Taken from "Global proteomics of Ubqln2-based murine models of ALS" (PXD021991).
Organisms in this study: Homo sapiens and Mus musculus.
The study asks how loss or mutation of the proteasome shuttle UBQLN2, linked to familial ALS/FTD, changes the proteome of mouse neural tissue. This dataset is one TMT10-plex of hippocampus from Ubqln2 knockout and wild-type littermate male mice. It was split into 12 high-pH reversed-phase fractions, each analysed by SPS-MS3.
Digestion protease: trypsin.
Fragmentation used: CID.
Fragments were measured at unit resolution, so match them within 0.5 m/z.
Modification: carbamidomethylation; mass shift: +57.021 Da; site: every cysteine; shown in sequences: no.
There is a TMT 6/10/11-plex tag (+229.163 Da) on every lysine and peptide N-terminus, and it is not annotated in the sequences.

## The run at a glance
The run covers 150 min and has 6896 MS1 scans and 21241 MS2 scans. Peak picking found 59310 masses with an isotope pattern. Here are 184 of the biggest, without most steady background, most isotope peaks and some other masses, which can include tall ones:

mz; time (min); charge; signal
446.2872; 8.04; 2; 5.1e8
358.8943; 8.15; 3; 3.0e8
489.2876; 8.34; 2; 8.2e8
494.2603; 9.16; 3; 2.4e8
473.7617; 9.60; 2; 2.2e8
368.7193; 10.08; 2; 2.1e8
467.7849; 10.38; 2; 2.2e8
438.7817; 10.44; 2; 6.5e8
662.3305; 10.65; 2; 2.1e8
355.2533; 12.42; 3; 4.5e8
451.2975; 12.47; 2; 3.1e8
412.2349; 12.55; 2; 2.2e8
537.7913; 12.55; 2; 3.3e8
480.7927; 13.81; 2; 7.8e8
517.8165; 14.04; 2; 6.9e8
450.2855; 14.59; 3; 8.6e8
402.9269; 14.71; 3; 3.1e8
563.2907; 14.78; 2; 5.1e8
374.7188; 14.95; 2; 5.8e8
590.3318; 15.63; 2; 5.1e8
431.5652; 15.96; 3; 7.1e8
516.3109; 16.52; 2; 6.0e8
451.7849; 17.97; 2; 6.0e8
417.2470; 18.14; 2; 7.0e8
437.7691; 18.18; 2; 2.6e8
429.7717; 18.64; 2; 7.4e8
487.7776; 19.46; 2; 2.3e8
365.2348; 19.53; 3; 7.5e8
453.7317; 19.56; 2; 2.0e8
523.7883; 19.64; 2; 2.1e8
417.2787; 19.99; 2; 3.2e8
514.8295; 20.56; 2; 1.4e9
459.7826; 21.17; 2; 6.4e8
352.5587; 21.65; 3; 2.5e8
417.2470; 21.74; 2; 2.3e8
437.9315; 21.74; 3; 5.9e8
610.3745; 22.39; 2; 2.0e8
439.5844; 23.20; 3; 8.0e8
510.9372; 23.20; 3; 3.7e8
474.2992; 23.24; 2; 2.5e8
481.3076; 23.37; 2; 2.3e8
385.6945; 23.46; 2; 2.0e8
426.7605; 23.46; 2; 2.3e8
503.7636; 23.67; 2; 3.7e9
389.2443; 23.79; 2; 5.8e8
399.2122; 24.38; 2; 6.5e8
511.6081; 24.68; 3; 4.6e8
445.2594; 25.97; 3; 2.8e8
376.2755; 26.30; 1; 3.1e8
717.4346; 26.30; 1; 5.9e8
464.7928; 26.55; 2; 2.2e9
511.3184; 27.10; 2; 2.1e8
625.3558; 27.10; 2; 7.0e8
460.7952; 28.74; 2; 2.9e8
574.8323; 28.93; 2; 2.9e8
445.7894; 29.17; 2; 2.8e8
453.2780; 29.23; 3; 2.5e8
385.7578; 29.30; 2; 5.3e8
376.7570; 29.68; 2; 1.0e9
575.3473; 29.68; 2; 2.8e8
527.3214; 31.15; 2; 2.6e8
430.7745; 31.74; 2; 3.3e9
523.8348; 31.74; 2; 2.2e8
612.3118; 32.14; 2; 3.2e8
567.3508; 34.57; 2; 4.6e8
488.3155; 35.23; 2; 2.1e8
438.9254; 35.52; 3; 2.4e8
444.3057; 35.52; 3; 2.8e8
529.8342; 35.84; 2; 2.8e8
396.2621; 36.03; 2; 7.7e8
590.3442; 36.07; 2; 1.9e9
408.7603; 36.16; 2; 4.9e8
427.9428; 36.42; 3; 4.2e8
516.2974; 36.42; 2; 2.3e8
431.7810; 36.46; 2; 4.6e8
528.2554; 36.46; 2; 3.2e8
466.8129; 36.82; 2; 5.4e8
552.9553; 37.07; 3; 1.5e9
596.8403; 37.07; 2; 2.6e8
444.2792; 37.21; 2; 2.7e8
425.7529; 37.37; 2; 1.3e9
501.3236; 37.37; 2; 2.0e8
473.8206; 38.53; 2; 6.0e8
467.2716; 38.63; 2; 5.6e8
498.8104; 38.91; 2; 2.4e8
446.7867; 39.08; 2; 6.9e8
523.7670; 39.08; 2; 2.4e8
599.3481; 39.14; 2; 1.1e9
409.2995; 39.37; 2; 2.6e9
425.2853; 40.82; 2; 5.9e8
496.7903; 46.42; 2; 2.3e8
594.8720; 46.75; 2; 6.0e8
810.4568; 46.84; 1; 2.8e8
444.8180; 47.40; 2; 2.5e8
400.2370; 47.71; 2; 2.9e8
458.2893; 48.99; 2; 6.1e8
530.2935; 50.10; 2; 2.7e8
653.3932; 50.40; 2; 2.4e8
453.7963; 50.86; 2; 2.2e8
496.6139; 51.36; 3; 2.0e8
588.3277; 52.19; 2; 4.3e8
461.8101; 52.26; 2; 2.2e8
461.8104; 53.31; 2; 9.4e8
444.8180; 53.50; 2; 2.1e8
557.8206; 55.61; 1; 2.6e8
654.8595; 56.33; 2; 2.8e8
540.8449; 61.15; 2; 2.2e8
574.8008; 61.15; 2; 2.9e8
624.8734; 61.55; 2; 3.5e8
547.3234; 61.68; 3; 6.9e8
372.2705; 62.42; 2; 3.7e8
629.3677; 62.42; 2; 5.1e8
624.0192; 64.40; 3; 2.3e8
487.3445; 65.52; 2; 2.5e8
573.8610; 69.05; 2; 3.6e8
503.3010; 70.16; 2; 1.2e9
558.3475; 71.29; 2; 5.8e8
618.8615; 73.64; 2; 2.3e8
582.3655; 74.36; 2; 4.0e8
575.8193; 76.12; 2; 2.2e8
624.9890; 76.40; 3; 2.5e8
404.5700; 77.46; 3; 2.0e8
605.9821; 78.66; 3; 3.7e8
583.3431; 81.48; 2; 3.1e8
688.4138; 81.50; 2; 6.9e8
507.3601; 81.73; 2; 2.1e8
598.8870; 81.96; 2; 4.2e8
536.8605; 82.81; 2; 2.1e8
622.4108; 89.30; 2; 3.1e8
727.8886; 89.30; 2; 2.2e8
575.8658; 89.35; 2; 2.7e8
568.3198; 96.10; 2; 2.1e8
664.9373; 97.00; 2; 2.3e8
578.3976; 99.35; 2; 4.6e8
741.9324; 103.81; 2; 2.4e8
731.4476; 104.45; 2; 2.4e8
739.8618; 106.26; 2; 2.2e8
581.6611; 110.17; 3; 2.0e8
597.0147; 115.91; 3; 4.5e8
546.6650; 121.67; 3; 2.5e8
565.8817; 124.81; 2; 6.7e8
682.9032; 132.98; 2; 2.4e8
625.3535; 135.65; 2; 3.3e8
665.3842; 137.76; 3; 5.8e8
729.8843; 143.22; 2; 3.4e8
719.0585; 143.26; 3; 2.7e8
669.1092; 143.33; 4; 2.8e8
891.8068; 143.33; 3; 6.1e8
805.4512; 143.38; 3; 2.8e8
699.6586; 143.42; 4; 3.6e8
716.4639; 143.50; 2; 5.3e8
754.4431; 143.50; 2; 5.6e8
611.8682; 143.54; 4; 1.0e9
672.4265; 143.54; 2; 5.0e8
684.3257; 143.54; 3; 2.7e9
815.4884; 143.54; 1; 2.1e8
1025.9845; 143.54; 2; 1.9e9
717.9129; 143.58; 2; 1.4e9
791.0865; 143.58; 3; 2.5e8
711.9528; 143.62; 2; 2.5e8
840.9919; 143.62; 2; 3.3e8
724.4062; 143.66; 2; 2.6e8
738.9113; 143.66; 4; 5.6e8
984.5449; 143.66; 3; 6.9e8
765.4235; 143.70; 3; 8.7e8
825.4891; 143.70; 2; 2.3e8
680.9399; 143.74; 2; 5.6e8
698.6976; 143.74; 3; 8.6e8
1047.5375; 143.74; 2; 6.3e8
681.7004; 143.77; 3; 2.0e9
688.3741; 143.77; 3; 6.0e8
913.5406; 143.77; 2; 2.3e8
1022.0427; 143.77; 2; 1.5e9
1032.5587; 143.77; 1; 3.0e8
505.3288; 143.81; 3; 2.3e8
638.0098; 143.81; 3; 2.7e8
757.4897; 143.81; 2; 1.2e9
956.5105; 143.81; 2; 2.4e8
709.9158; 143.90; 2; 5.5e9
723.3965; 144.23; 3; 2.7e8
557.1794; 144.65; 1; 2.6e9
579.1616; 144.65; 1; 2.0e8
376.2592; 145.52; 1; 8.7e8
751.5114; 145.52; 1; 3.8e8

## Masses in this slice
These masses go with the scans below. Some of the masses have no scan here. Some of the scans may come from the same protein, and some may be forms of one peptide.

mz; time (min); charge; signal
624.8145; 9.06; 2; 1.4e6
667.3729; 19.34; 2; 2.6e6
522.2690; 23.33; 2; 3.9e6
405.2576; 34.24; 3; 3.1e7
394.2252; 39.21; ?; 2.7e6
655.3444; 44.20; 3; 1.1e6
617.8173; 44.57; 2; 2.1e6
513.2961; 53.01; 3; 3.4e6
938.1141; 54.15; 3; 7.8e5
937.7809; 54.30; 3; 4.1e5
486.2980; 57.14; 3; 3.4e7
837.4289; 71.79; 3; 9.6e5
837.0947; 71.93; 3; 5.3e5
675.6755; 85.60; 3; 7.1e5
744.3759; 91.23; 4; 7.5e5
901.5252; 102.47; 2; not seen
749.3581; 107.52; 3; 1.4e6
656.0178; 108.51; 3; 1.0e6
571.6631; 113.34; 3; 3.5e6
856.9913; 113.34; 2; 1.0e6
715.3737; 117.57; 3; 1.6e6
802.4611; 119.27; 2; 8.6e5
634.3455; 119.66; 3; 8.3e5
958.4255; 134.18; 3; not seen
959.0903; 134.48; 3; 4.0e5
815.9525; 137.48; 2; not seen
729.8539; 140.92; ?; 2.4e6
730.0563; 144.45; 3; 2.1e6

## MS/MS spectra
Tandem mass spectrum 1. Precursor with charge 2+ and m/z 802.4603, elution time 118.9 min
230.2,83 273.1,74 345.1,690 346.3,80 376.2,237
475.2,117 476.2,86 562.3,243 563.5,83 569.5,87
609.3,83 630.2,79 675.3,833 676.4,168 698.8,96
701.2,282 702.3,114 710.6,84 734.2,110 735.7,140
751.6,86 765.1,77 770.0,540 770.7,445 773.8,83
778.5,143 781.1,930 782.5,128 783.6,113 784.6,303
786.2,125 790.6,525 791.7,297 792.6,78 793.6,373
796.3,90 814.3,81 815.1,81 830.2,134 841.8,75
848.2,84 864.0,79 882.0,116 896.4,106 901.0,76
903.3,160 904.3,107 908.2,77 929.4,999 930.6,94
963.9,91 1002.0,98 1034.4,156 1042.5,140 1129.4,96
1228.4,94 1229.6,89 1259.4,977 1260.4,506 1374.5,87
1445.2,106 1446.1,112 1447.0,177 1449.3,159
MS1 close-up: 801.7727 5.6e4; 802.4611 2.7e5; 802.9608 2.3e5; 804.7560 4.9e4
Proposed sequence: DPQMIDISVK [99%]
From: Intermembrane lipid transfer protein VPS13A (Vps13a, Q5H8C4)
Peak labels: {"376.2": "y(1)", "475.2": "y(2)", "562.3": "y(3)", "675.3": "y(4)", "790.6": "y(5)", "903.3": "y(6)", "1034.4": "y(7)", "1259.4": "y(9)", "630.2": "y(9)++", "345.1": "b(1)", "701.2": "b(4)", "814.3": "b(5)", "929.4": "b(6)", "1042.5": "b(7)", "1129.4": "b(8)", "1228.4": "b(9)", "796.3": "b(5)-H2O", "793.6": "parent-H2O++", "676.4": "y(4) isotope", "702.3": "b(4) isotope", "791.7": "y(5) isotope", "904.3": "y(6) isotope", "1260.4": "y(9) isotope"}

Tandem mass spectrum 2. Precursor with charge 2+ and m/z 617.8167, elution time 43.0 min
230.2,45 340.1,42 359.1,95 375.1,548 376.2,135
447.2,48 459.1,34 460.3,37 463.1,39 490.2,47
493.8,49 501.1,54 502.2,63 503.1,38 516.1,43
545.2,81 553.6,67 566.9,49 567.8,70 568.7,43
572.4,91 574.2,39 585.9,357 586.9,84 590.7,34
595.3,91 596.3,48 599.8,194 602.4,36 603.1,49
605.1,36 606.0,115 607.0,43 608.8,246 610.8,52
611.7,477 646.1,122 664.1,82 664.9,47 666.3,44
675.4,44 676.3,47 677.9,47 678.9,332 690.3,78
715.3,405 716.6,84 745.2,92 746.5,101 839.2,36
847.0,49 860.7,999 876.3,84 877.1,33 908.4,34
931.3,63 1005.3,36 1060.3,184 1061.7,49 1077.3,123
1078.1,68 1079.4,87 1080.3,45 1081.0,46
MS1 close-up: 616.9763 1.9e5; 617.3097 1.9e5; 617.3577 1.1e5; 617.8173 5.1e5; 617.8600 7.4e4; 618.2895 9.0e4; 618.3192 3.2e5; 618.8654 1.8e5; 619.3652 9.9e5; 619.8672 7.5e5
Proposed sequence: ETWVDAER [98%]
From: Aggrecan core protein (Acan, Q61282)
Peak labels: {"375.1": "y(3)", "490.2": "y(4)", "876.3": "y(7)", "359.1": "b(1)", "646.1": "b(3)", "745.2": "b(4)", "931.3": "b(6)", "1060.3": "b(7)", "608.8": "parent-H2O++", "376.2": "y(3) isotope", "877.1": "y(7) isotope"}

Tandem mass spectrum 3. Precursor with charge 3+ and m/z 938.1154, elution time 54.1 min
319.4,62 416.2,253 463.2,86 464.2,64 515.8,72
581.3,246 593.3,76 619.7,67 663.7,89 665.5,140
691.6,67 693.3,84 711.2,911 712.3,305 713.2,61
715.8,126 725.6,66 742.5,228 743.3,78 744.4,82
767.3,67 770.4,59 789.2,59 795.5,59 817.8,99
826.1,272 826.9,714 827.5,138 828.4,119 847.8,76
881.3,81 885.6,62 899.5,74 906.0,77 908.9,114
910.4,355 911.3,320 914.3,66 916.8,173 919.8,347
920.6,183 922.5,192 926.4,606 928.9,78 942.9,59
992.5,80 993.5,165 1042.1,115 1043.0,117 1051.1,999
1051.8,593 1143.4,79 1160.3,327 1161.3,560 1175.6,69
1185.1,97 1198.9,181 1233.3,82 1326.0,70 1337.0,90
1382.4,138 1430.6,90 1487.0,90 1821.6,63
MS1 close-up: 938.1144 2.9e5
Proposed sequence: GEPPTPPSPAPATGPSGSSSGSSEGSSGR isolated at M+1 [90%]
From: Protein capicua homolog (Cic, Q924A2)
Peak labels: {"463.2": "y(5)", "663.7": "y(15)++", "1382.4": "y(16)", "691.6": "y(16)++", "742.5": "y(17)++", "826.1": "y(19)++", "1051.1": "y(24)++", "1198.9": "y(27)++", "416.2": "b(2)", "711.2": "b(5)", "992.5": "b(8)", "1160.3": "b(10)", "993.5": "y(23)-H2O++", "1042.1": "y(24)-H2O++", "693.3": "b(5)-H2O", "817.8": "y(19)-NH3++ or y(19)-H2O++", "910.4": "y(21)++ or y(10)", "712.3": "b(5) isotope"}

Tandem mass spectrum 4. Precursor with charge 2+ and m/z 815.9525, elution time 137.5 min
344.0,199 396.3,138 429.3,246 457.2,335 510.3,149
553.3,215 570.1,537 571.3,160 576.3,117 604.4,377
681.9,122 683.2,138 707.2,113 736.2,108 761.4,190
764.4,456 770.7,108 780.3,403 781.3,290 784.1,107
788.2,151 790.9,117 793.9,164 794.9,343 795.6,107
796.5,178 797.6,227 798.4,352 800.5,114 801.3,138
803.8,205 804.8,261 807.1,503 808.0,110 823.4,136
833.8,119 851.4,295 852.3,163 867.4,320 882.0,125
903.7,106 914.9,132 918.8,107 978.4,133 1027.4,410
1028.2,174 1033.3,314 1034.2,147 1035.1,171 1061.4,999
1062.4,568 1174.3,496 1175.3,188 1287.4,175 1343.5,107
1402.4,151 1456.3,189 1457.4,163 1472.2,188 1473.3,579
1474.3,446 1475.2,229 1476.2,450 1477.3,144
Proposed sequence: GGLFCSPLPGAGLR [99%]
From: MKIAA0297 protein (Tecpr2, Q6ZQE1)
Peak labels: {"570.1": "y(6)", "683.2": "y(7)", "780.3": "y(8)", "867.4": "y(9)", "1027.4": "y(10)", "1174.3": "y(11)", "1287.4": "y(12)", "344.0": "b(2)", "457.2": "b(3)", "604.4": "b(4)", "764.4": "b(5)", "851.4": "b(6)", "1061.4": "b(8)", "1343.5": "b(12)", "429.3": "a(3)", "576.3": "a(4)", "736.2": "a(5)", "823.4": "a(6)", "807.1": "parent-H2O++", "852.3": "b(6) isotope", "1028.2": "y(10) isotope", "1062.4": "b(8) isotope", "1175.3": "y(11) isotope"}

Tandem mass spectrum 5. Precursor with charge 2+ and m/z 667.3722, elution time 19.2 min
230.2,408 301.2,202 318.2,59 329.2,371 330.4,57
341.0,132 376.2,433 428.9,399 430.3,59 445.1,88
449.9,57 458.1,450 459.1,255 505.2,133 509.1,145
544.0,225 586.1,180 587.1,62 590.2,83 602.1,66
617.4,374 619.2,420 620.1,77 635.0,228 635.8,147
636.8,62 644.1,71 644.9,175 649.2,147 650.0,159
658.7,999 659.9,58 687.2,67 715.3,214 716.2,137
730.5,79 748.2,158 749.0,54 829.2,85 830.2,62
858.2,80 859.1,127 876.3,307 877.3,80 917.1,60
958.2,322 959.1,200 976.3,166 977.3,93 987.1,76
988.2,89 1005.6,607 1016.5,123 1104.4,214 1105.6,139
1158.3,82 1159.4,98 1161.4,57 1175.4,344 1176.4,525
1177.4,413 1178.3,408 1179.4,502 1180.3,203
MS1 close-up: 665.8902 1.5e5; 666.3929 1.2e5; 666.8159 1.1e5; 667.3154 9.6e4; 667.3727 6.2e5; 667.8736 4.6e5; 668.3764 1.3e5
Proposed sequence: VEQENEK [99%]
From: Rho-associated protein kinase 1 (Rock1, P70335)
Peak labels: {"376.2": "y(1)", "505.2": "y(2)", "619.2": "y(3)", "748.2": "y(4)", "876.3": "y(5)", "1005.6": "y(6)", "329.2": "b(1)", "458.1": "b(2)", "586.1": "b(3)", "715.3": "b(4)", "829.2": "b(5)", "958.2": "b(6)", "602.1": "y(3)-NH3", "858.2": "y(5)-H2O", "988.2": "y(6)-NH3", "301.2": "a(1)", "430.3": "a(2)", "687.2": "a(4)", "587.1": "b(3) isotope", "620.1": "y(3) isotope", "877.3": "y(5) isotope", "959.1": "b(6) isotope"}

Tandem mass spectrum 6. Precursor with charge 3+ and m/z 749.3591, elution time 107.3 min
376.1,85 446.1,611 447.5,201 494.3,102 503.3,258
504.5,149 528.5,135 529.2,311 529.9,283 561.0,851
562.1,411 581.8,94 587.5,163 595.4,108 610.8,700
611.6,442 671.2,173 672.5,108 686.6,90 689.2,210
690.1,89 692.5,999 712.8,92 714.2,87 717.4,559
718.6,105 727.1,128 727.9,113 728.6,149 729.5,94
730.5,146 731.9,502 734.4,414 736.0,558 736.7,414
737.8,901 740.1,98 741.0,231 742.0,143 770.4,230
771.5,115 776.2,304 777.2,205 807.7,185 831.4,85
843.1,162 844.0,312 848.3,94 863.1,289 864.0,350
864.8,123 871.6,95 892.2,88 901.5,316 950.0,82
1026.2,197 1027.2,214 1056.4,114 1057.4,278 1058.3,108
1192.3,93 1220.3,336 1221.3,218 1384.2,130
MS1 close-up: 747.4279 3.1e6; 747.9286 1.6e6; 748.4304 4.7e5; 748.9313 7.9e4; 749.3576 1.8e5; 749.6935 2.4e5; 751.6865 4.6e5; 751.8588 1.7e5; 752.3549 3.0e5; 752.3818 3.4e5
Proposed sequence: CIPASLDAYYSSQDPSSR [99%]
From: Neuronal vesicle trafficking-associated protein 2 (Nsg2, P47759)
Peak labels: {"446.1": "y(4)", "561.0": "y(5)", "689.2": "y(6)", "776.2": "y(7)", "863.1": "y(8)", "1026.2": "y(9)", "595.4": "y(10)++", "503.3": "b(2)", "671.2": "b(4)", "1057.4": "b(8)", "1220.3": "b(9)", "610.8": "b(9)++", "692.5": "b(10)++", "736.0": "b(11)++", "770.4": "b(12)-H2O++", "562.1": "y(5) isotope", "690.1": "y(6) isotope", "1058.3": "b(8) isotope", "1221.3": "b(9) isotope"}

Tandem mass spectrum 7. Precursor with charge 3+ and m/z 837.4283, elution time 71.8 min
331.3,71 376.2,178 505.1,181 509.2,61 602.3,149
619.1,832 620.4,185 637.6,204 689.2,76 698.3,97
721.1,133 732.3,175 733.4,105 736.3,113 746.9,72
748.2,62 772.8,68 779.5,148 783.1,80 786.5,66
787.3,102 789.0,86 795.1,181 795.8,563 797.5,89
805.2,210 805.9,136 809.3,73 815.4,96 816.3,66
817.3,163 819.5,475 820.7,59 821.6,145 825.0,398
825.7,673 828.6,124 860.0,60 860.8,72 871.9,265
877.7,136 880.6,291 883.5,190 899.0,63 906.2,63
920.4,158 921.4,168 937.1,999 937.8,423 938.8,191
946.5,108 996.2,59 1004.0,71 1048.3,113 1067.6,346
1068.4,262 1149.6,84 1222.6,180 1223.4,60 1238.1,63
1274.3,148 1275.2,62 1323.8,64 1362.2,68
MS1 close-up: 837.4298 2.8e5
Proposed sequence: TPETSGDVADASQTSTLNEK isolated at M+1 [90%]
From: E3 ubiquitin-protein ligase MARCHF1 (Marchf1, Q6NZQ8)
Peak labels: {"376.2": "y(1)", "505.1": "y(2)", "619.1": "y(3)", "732.3": "y(4)", "920.4": "y(6)", "1149.6": "y(8)", "637.6": "b(11)++", "795.8": "b(14)++", "1067.6": "b(19)++", "815.4": "y(5)-H2O", "937.1": "b(17)-H2O++", "602.3": "y(3)-NH3 or b(10)++", "733.4": "y(4) isotope"}

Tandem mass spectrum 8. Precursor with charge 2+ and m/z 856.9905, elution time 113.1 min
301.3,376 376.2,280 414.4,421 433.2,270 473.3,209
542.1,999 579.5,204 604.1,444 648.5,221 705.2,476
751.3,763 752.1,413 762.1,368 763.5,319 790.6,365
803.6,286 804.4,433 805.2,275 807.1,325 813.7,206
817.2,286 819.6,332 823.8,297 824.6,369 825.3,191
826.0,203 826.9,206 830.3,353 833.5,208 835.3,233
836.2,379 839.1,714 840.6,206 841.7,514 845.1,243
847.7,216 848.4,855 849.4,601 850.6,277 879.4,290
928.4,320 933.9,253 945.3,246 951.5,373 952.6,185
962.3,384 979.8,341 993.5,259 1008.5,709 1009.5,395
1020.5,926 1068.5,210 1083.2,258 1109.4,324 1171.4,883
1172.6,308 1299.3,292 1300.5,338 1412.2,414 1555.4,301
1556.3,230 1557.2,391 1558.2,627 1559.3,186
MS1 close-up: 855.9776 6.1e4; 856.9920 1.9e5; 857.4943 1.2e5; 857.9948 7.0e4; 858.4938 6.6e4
Proposed sequence: ALQYGTVFGNGK [99%]
From: Phospholipid-transporting ATPase IA (Atp8a1, P70704)
Peak labels: {"376.2": "y(1)", "433.2": "y(2)", "604.1": "y(4)", "751.3": "y(5)", "951.5": "y(7)", "1008.5": "y(8)", "1171.4": "y(9)", "1299.3": "y(10)", "414.4": "b(2)", "542.1": "b(3)", "705.2": "b(4)", "762.1": "b(5)", "962.3": "b(7)", "1109.4": "b(8)", "845.1": "b(6)-H2O", "945.3": "b(7)-NH3", "835.3": "a(6)", "847.7": "parent-H2O++", "952.6": "y(7) isotope", "1009.5": "y(8) isotope"}

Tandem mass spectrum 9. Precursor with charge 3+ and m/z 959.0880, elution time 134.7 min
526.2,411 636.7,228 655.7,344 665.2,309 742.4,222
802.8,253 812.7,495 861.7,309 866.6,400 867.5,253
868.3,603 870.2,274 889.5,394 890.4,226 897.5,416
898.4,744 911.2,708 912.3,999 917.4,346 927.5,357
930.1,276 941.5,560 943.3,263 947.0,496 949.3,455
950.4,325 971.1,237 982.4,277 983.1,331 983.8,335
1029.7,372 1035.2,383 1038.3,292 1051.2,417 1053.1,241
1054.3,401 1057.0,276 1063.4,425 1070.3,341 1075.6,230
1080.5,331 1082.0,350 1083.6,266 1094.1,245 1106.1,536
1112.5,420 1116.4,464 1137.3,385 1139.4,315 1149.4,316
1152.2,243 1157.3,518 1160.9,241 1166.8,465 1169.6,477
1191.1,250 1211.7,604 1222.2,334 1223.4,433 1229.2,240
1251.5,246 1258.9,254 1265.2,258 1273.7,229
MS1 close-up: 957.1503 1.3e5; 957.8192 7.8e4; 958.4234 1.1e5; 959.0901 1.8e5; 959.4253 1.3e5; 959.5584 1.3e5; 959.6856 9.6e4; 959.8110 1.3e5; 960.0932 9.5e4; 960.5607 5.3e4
Proposed sequence: EPGCGCCATCALGLGMPCGVYTPR isolated at M+2 [75%]
From: Insulin-like growth factor-binding protein 4 (Igfbp4, P47879), if the peptide is right
Peak labels: {"949.3": "y(8)", "1080.5": "y(9)", "1137.3": "y(10)", "912.3": "y(17)++", "812.7": "b(13)++", "897.5": "b(15)++", "1169.6": "b(20)++", "950.4": "y(8) isotope"}

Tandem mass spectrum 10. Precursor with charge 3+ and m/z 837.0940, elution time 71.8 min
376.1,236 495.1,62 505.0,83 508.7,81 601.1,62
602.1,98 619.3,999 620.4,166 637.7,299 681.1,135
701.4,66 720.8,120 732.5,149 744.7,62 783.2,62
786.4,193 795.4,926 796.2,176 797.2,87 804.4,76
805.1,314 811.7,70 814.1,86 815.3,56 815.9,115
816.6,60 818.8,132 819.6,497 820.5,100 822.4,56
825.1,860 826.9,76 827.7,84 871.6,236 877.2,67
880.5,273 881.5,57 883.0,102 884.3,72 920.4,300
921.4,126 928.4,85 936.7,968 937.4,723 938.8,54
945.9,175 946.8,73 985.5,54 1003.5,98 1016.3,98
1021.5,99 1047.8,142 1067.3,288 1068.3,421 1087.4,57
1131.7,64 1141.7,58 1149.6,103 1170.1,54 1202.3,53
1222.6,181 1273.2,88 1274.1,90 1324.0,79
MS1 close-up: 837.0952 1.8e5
Proposed sequence: TPETSGDVADASQTSTLNEK [99%]
From: E3 ubiquitin-protein ligase MARCHF1 (Marchf1, Q6NZQ8)
Peak labels: {"376.1": "y(1)", "505.0": "y(2)", "619.3": "y(3)", "732.5": "y(4)", "920.4": "y(6)", "1021.5": "y(7)", "1149.6": "y(8)", "883.0": "y(15)++", "1016.3": "b(8)", "1087.4": "b(9)", "1202.3": "b(10)", "637.7": "b(11)++", "681.1": "b(12)++", "744.7": "b(13)++", "795.4": "b(14)++", "945.9": "b(17)++", "1067.3": "b(19)++", "815.3": "y(5)-H2O", "1131.7": "y(8)-H2O", "786.4": "b(14)-H2O++", "880.5": "b(16)-H2O++", "620.4": "y(3) isotope", "921.4": "y(6) isotope"}

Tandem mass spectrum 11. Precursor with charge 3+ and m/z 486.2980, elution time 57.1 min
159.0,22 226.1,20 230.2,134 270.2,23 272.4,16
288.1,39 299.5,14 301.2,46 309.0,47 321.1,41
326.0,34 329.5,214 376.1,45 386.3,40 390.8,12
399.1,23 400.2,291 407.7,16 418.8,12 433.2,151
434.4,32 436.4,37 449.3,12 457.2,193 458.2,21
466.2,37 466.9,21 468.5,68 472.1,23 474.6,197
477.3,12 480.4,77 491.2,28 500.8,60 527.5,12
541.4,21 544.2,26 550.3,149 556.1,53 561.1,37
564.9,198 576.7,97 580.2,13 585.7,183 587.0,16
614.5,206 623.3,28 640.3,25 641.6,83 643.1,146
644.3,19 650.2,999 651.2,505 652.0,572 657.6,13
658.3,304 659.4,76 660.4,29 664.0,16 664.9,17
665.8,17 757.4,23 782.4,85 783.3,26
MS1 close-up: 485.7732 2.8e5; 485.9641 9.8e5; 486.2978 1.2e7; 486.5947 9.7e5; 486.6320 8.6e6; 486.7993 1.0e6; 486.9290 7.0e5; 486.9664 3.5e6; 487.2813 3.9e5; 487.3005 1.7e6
Proposed sequence: VQWRPQGK [99%]
From: Neural cell adhesion molecule L1 (L1cam, P11627)
Peak labels: {"376.1": "y(1)", "433.2": "y(2)", "658.3": "y(4)", "329.5": "y(4)++", "500.8": "y(6)++", "564.9": "y(7)++", "457.2": "b(2)", "400.2": "b(4)++", "544.2": "y(3)-NH3", "782.4": "b(4)-NH3", "301.2": "a(1)", "159.0": "imm. W", "458.2": "b(2) isotope", "659.4": "y(4) isotope", "783.3": "b(4)-NH3 isotope"}

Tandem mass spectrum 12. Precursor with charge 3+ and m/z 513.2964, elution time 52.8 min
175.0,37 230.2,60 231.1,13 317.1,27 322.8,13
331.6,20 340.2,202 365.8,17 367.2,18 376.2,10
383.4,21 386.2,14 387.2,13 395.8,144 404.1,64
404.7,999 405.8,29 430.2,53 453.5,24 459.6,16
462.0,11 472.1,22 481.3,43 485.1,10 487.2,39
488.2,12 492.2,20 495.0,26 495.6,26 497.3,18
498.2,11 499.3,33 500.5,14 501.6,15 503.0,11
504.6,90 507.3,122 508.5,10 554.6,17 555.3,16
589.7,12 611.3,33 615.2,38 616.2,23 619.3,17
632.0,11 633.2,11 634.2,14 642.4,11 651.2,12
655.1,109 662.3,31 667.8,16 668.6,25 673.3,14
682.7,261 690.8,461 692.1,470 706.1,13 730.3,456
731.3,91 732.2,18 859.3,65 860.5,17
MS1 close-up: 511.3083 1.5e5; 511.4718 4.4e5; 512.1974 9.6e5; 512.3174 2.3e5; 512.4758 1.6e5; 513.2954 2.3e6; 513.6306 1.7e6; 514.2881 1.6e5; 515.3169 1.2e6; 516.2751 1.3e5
Proposed sequence: SIGQDEFKR [99%]
From: Calcium uptake protein 3, mitochondrial (Micu3, Q9CTY5)
Peak labels: {"175.0": "y(1)", "340.2": "y(3)++", "404.7": "y(4)++", "611.3": "y(8)++", "317.1": "b(1)", "487.2": "b(3)", "615.2": "b(4)", "730.3": "b(5)", "859.3": "b(6)", "682.7": "b(8)++", "662.3": "y(3)-NH3", "395.8": "y(4)-H2O++", "507.3": "parent-H2O+++", "488.2": "b(3) isotope", "731.3": "b(5) isotope", "860.5": "b(6) isotope"}

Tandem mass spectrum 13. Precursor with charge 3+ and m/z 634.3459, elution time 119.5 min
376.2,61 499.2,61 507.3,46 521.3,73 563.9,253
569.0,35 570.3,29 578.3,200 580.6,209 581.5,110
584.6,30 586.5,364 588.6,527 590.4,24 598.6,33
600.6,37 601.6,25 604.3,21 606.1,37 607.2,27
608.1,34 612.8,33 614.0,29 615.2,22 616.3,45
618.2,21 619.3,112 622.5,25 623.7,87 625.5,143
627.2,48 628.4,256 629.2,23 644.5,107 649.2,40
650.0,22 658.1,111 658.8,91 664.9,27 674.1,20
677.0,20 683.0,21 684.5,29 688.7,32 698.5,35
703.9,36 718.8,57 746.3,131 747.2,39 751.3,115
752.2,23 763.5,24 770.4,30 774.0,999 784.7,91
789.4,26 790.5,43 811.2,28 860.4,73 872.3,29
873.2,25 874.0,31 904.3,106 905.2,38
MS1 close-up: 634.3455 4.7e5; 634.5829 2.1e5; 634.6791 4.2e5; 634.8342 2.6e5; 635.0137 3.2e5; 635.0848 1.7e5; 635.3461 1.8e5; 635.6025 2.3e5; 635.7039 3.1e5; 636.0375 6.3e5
Proposed sequence: MAILMDHNCPIK [99%]
From: Synaptic vesicular amine transporter (Slc18a2, Q8BRU6)
Peak labels: {"376.2": "y(1)", "586.5": "y(3)", "746.3": "y(4)", "860.4": "y(5)", "789.4": "b(5)", "904.3": "b(6)", "578.3": "b(8)++", "658.1": "b(9)++ or b(4)", "628.4": "parent-H2O+++", "747.2": "y(4) isotope", "905.2": "b(6) isotope"}

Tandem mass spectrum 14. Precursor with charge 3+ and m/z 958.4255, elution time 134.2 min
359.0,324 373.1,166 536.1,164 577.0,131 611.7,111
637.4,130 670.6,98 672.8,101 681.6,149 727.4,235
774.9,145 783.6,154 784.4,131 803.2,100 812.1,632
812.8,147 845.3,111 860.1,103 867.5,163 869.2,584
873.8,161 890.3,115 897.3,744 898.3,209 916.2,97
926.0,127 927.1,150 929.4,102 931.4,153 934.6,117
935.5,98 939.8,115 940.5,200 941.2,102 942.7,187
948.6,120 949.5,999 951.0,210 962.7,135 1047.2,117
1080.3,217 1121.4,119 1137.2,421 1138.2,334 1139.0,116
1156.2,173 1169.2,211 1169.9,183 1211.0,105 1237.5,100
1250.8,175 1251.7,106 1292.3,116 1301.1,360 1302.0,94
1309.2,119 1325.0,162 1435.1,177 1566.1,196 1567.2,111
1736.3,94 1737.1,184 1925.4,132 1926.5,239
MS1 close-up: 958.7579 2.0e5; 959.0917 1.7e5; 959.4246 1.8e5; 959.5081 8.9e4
Proposed sequence: EPGCGCCATCALGLGMPCGVYTPR [90%]
From: Insulin-like growth factor-binding protein 4 (Igfbp4, P47879)
Peak labels: {"373.1": "y(3)", "536.1": "y(4)", "949.5": "y(8)", "1080.3": "y(9)", "1137.2": "y(10)", "359.0": "b(1)", "890.3": "b(6)", "1121.4": "b(8)", "783.6": "b(12)++", "812.1": "b(13)++", "869.2": "b(14)++", "897.3": "b(15)++", "962.7": "b(16)++", "1169.9": "b(20)++", "1250.8": "b(21)++", "1301.1": "b(22)++", "931.4": "y(8)-H2O", "774.9": "b(12)-H2O++", "803.2": "b(13)-H2O++", "1138.2": "y(10) isotope"}

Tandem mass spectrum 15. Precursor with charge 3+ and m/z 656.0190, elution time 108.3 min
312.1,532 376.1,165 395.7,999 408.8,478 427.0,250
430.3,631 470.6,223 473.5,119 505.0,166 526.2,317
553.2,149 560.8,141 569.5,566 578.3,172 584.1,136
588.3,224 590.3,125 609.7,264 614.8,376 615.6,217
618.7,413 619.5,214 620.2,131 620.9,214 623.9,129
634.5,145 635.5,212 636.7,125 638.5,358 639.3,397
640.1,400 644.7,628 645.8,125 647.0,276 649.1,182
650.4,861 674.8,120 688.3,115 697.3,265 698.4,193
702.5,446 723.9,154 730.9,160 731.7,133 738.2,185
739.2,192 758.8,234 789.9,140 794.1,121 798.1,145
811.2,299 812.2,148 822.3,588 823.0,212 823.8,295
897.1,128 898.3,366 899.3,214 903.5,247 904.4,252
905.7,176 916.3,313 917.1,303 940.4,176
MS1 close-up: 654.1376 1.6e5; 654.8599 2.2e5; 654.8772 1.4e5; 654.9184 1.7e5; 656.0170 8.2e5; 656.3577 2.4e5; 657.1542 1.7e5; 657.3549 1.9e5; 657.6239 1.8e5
Proposed sequence: SIPGLNEQCVLVDHR [99%]
From: Short transient receptor potential channel 4 (Trpc4, Q9QUQ5)
Peak labels: {"312.1": "y(2)", "427.0": "y(3)", "526.2": "y(4)", "639.3": "y(5)", "738.2": "y(6)", "898.3": "y(7)", "578.3": "y(9)++", "635.5": "y(10)++", "430.3": "b(2)", "697.3": "b(5)", "940.4": "b(7)", "470.6": "b(7)++", "614.8": "b(9)++", "899.3": "y(7) isotope"}

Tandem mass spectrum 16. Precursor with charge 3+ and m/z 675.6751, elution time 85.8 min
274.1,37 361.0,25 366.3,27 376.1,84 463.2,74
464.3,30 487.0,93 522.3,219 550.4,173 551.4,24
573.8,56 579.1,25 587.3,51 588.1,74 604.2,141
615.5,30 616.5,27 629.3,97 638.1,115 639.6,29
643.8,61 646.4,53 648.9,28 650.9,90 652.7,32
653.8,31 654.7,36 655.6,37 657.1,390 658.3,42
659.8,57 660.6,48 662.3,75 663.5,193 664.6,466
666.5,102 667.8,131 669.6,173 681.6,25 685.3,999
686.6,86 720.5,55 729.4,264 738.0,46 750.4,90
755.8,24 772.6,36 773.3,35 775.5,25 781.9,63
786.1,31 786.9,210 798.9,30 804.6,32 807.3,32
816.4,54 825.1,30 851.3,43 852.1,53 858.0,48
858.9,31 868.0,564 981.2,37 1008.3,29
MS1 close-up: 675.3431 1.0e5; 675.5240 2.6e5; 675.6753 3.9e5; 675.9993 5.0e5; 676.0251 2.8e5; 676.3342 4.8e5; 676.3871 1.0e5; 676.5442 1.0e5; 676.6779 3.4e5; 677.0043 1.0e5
Proposed sequence: DNDHFNAMTSLSSK [99%]
From: Intermembrane lipid transfer protein VPS13A (Vps13a, Q5H8C4)
Peak labels: {"376.1": "y(1)", "463.2": "y(2)", "550.4": "y(3)", "663.5": "y(4)", "750.4": "y(5)", "487.0": "b(6)++", "522.3": "b(7)++", "638.1": "b(9)++", "781.9": "b(12)++", "629.3": "b(9)-H2O++", "729.4": "b(11)-H2O++", "669.6": "parent-H2O+++", "464.3": "y(2) isotope", "551.4": "y(3) isotope"}

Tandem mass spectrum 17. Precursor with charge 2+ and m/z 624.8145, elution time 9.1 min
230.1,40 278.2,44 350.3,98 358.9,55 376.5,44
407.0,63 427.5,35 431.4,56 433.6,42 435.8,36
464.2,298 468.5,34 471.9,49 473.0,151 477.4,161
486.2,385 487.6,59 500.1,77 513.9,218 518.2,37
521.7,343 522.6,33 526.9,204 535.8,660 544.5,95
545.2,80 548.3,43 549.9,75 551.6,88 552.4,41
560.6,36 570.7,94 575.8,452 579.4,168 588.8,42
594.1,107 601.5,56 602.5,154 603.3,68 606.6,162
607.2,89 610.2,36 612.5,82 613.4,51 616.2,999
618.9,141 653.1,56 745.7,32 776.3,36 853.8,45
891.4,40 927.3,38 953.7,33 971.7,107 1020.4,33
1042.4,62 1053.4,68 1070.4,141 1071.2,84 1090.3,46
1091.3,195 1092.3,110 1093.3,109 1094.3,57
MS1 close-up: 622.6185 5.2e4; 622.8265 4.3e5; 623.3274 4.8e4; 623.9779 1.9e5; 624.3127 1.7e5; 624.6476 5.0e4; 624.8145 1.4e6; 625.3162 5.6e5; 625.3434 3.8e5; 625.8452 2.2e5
Proposed sequence: SRPENGTVC [95%]
From: Transmembrane protein 178B (TMEM178B, H3BS89, Homo sapiens)
Peak labels: {"278.2": "y(2)", "776.3": "y(7)", "350.3": "b(4)++", "971.7": "b(7)", "486.2": "b(7)++", "1070.4": "b(8)", "535.8": "b(8)++", "616.2": "parent-H2O++", "1071.2": "b(8) isotope"}

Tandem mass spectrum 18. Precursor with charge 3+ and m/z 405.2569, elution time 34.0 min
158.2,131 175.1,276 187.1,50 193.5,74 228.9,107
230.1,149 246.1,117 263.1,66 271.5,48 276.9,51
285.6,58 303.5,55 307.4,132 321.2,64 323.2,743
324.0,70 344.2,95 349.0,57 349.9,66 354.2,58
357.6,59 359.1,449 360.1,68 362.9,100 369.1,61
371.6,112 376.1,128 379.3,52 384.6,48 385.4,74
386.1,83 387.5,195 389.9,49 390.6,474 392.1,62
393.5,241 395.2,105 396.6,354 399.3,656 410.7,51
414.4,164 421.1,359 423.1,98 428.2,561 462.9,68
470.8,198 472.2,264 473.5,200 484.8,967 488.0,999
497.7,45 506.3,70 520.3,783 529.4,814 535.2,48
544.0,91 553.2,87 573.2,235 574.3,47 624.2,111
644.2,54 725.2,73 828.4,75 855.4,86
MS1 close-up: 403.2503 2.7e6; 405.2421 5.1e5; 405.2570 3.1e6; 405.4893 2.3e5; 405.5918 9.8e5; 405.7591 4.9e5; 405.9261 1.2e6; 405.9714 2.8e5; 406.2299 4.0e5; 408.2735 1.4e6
Proposed sequence: RPSATLIAR [75%] / AIRDGLLAR [20%]
From: Mitochondrial glutamate carrier 2 (Slc25a18, Q9DB41), if the peptide is right
Peak labels (best match): {"175.1": "y(1)", "246.1": "y(2)", "359.1": "y(3)", "472.2": "y(4)", "573.2": "y(5)", "644.2": "y(6)", "323.2": "y(6)++", "828.4": "y(8)", "386.1": "b(1)", "193.5": "b(1)++", "285.6": "b(3)++", "321.2": "b(4)++", "371.6": "b(5)++", "855.4": "b(6)", "428.2": "b(6)++", "484.8": "b(7)++", "520.3": "b(8)++", "553.2": "b(3)-NH3", "399.3": "parent-H2O+++", "360.1": "y(3) isotope", "574.3": "y(5) isotope"}

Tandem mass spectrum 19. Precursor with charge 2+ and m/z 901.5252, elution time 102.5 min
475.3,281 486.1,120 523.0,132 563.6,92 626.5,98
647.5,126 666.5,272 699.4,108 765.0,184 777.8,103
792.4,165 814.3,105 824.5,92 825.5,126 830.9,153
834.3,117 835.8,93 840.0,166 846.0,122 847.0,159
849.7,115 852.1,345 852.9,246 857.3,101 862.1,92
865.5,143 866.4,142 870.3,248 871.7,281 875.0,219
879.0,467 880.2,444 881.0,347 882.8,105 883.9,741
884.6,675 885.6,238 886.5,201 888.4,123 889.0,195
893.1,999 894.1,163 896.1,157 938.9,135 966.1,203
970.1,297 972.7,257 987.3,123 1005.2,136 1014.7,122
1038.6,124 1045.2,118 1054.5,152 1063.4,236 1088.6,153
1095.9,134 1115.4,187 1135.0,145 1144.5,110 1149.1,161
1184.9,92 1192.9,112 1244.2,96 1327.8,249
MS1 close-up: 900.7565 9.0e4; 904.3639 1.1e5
Proposed sequence: unknown

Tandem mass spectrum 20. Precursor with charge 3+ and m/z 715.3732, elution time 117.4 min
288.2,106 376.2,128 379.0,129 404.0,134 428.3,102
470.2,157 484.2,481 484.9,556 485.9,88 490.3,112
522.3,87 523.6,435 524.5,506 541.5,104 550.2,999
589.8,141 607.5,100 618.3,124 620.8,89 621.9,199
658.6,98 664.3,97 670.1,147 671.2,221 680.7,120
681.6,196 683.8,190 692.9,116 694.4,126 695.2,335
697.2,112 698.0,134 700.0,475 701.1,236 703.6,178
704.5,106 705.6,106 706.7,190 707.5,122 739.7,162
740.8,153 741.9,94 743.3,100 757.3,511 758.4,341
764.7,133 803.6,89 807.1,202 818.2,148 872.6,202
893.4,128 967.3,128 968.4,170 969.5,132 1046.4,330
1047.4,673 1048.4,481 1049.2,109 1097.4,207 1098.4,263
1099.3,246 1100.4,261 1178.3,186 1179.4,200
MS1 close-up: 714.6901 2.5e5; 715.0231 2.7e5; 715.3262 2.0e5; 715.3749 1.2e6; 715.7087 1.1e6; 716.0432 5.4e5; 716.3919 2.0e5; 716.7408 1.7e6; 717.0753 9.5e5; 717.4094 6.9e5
Proposed sequence: TSPNQPIMPMVTQSDLR [99%]
From: NHS-like protein 2 (Nhsl2, B1AXH1)
Peak labels: {"288.2": "y(2)", "490.3": "y(4)", "618.3": "y(5)", "818.2": "y(7)", "1046.4": "y(9)", "523.6": "y(9)++", "694.4": "y(12)++", "757.3": "b(5)", "967.3": "b(7)", "484.2": "b(7)++", "1098.4": "b(8)", "550.2": "b(8)++"}

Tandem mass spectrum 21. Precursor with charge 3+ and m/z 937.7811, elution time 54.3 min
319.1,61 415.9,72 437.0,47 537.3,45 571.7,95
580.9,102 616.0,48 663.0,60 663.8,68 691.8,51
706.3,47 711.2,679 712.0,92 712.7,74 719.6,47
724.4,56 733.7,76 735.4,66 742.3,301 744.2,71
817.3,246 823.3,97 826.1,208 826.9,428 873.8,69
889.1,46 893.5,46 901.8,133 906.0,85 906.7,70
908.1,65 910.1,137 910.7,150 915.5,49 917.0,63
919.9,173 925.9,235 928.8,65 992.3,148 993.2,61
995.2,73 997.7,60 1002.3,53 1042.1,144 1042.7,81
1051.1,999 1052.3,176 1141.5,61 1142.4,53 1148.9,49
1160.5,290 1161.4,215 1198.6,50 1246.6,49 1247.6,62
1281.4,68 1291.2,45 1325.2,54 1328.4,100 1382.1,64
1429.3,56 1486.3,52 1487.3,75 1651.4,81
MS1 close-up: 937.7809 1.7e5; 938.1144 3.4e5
Proposed sequence: GEPPTPPSPAPATGPSGSSSGSSEGSSGR [99%]
From: Protein capicua homolog (Cic, Q924A2)
Peak labels: {"319.1": "y(3)", "823.3": "y(9)", "663.0": "y(15)++", "691.8": "y(16)++", "742.3": "y(17)++", "1651.4": "y(19)", "826.1": "y(19)++", "910.7": "y(21)++", "1002.3": "y(23)++", "1051.1": "y(24)++", "1198.6": "y(27)++", "711.2": "b(5)", "992.3": "b(8)", "1160.5": "b(10)", "580.9": "b(10)++", "1328.4": "b(12)", "817.3": "y(19)-H2O++", "1281.4": "b(27)-H2O++", "571.7": "y(13)++ or b(10)-H2O++", "901.8": "y(21)-NH3++ or y(21)-H2O++", "1042.1": "y(24)-H2O++ or y(24)-NH3++", "712.0": "b(5) isotope", "993.2": "b(8) isotope", "1161.4": "b(10) isotope"}

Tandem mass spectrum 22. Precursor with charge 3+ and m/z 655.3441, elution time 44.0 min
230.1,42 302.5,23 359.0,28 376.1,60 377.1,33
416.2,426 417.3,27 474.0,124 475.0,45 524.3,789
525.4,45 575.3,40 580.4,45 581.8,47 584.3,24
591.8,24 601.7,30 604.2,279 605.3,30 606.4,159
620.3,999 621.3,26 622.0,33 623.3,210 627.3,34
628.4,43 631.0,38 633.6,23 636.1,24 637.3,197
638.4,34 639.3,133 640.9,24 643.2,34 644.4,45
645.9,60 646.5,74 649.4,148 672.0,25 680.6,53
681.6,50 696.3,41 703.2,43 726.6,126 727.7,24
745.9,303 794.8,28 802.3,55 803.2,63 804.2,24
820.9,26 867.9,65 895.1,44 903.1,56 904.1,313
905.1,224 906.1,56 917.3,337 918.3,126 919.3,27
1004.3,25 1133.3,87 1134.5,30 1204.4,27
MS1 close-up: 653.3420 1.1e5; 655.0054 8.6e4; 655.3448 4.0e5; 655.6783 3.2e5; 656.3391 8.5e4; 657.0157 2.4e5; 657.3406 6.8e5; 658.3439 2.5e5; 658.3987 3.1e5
Proposed sequence: EDTQVDSEARPMK [99%]
From: Neural cell adhesion molecule L1 (L1cam, P11627)
Peak labels: {"376.1": "y(1)", "604.2": "y(3)", "302.5": "y(3)++", "416.2": "y(5)++", "524.3": "y(7)++", "581.8": "y(8)++", "745.9": "y(11)++", "803.2": "y(12)++", "359.0": "b(1)", "474.0": "b(2)", "575.3": "b(3)", "703.2": "b(4)", "802.3": "b(5)", "917.3": "b(6)", "1004.3": "b(7)", "1133.3": "b(8)", "1204.4": "b(9)", "649.4": "parent-H2O+++", "475.0": "b(2) isotope", "605.3": "y(3) isotope", "918.3": "b(6) isotope", "1134.5": "b(8) isotope"}

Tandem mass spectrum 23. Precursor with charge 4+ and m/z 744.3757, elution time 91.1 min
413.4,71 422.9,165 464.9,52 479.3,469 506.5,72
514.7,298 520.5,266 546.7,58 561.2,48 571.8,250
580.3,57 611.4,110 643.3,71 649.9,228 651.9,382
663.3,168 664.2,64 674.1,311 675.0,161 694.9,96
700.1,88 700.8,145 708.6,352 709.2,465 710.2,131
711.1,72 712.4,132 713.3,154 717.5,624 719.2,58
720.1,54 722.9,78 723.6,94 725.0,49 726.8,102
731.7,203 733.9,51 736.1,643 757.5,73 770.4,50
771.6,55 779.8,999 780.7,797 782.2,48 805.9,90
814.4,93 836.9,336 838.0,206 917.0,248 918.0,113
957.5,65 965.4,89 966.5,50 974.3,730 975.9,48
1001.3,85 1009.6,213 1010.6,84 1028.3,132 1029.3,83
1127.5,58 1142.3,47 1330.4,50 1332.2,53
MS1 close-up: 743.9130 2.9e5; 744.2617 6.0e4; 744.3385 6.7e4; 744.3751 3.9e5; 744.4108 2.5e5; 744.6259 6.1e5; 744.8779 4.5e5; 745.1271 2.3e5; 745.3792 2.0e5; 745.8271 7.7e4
Proposed sequence: HIYSNLANCNPNPENPVVVDHSVR [90%]
From: Mast/stem cell growth factor receptor Kit (Kit, P05532)
Peak labels: {"712.4": "y(6)", "561.2": "y(10)++", "731.7": "y(13)++", "779.8": "y(14)++", "520.5": "y(14)+++", "836.9": "y(15)++", "917.0": "y(16)++", "974.3": "y(17)++", "649.9": "y(17)+++", "1009.6": "y(18)++", "643.3": "b(3)", "422.9": "b(5)++", "957.5": "b(6)", "479.3": "b(6)++", "571.8": "b(8)++", "651.9": "b(9)++", "709.2": "b(10)++", "757.5": "b(11)++", "814.4": "b(12)++"}

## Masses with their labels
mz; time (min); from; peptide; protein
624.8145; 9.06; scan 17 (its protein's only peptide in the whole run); SRPENGTVC; TMEM178B (rests on one peptide)
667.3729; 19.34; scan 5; VEQENEK; Rock1
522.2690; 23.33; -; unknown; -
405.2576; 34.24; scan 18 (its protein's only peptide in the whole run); RPSATLIAR (uncertain); Slc25a18, if the peptide is right (rests on one peptide)
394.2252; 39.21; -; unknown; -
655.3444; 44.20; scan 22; EDTQVDSEARPMK; L1cam
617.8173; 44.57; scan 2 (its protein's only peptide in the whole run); ETWVDAER; Acan (rests on one peptide)
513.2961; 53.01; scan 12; SIGQDEFKR; Micu3
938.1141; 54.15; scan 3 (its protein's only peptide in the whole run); GEPPTPPSPAPATGPSGSSSGSSEGSSGR isolated at M+1; Cic (rests on one peptide)
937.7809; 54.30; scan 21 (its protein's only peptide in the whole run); GEPPTPPSPAPATGPSGSSSGSSEGSSGR; Cic (rests on one peptide)
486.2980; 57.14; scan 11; VQWRPQGK; L1cam
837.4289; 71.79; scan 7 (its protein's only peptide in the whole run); TPETSGDVADASQTSTLNEK isolated at M+1; Marchf1 (rests on one peptide)
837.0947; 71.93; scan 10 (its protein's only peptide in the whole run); TPETSGDVADASQTSTLNEK; Marchf1 (rests on one peptide)
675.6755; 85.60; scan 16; DNDHFNAMTSLSSK; Vps13a
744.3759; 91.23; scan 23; HIYSNLANCNPNPENPVVVDHSVR; Kit
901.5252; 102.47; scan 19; unknown; -
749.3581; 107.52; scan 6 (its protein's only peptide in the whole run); CIPASLDAYYSSQDPSSR; Nsg2 (rests on one peptide)
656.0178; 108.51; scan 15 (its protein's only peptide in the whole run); SIPGLNEQCVLVDHR; Trpc4 (rests on one peptide)
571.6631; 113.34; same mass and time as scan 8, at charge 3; ALQYGTVFGNGK; Atp8a1
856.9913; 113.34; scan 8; ALQYGTVFGNGK; Atp8a1
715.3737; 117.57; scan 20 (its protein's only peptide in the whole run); TSPNQPIMPMVTQSDLR; Nhsl2 (rests on one peptide)
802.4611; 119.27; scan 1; DPQMIDISVK; Vps13a
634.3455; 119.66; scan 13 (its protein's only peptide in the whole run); MAILMDHNCPIK; Slc18a2 (rests on one peptide)
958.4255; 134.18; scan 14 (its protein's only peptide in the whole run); EPGCGCCATCALGLGMPCGVYTPR; Igfbp4 (rests on one peptide)
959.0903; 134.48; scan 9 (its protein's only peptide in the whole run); EPGCGCCATCALGLGMPCGVYTPR isolated at M+2 (uncertain); Igfbp4, if the peptide is right (rests on one peptide)
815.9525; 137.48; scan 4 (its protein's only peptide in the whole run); GGLFCSPLPGAGLR; Tecpr2 (rests on one peptide)
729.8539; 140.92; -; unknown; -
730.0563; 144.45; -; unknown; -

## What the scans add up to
- Scans 1 and 16: 2 peptides of Intermembrane lipid transfer protein VPS13A (Vps13a, Q5H8C4). These scans cover residues 1631-1640 and 1917-1930 of its 3166 residues.
- Scans 11 and 22: 2 peptides of Neural cell adhesion molecule L1 (L1cam, P11627). These scans cover residues 751-758 and 1160-1172 of its 1260 residues.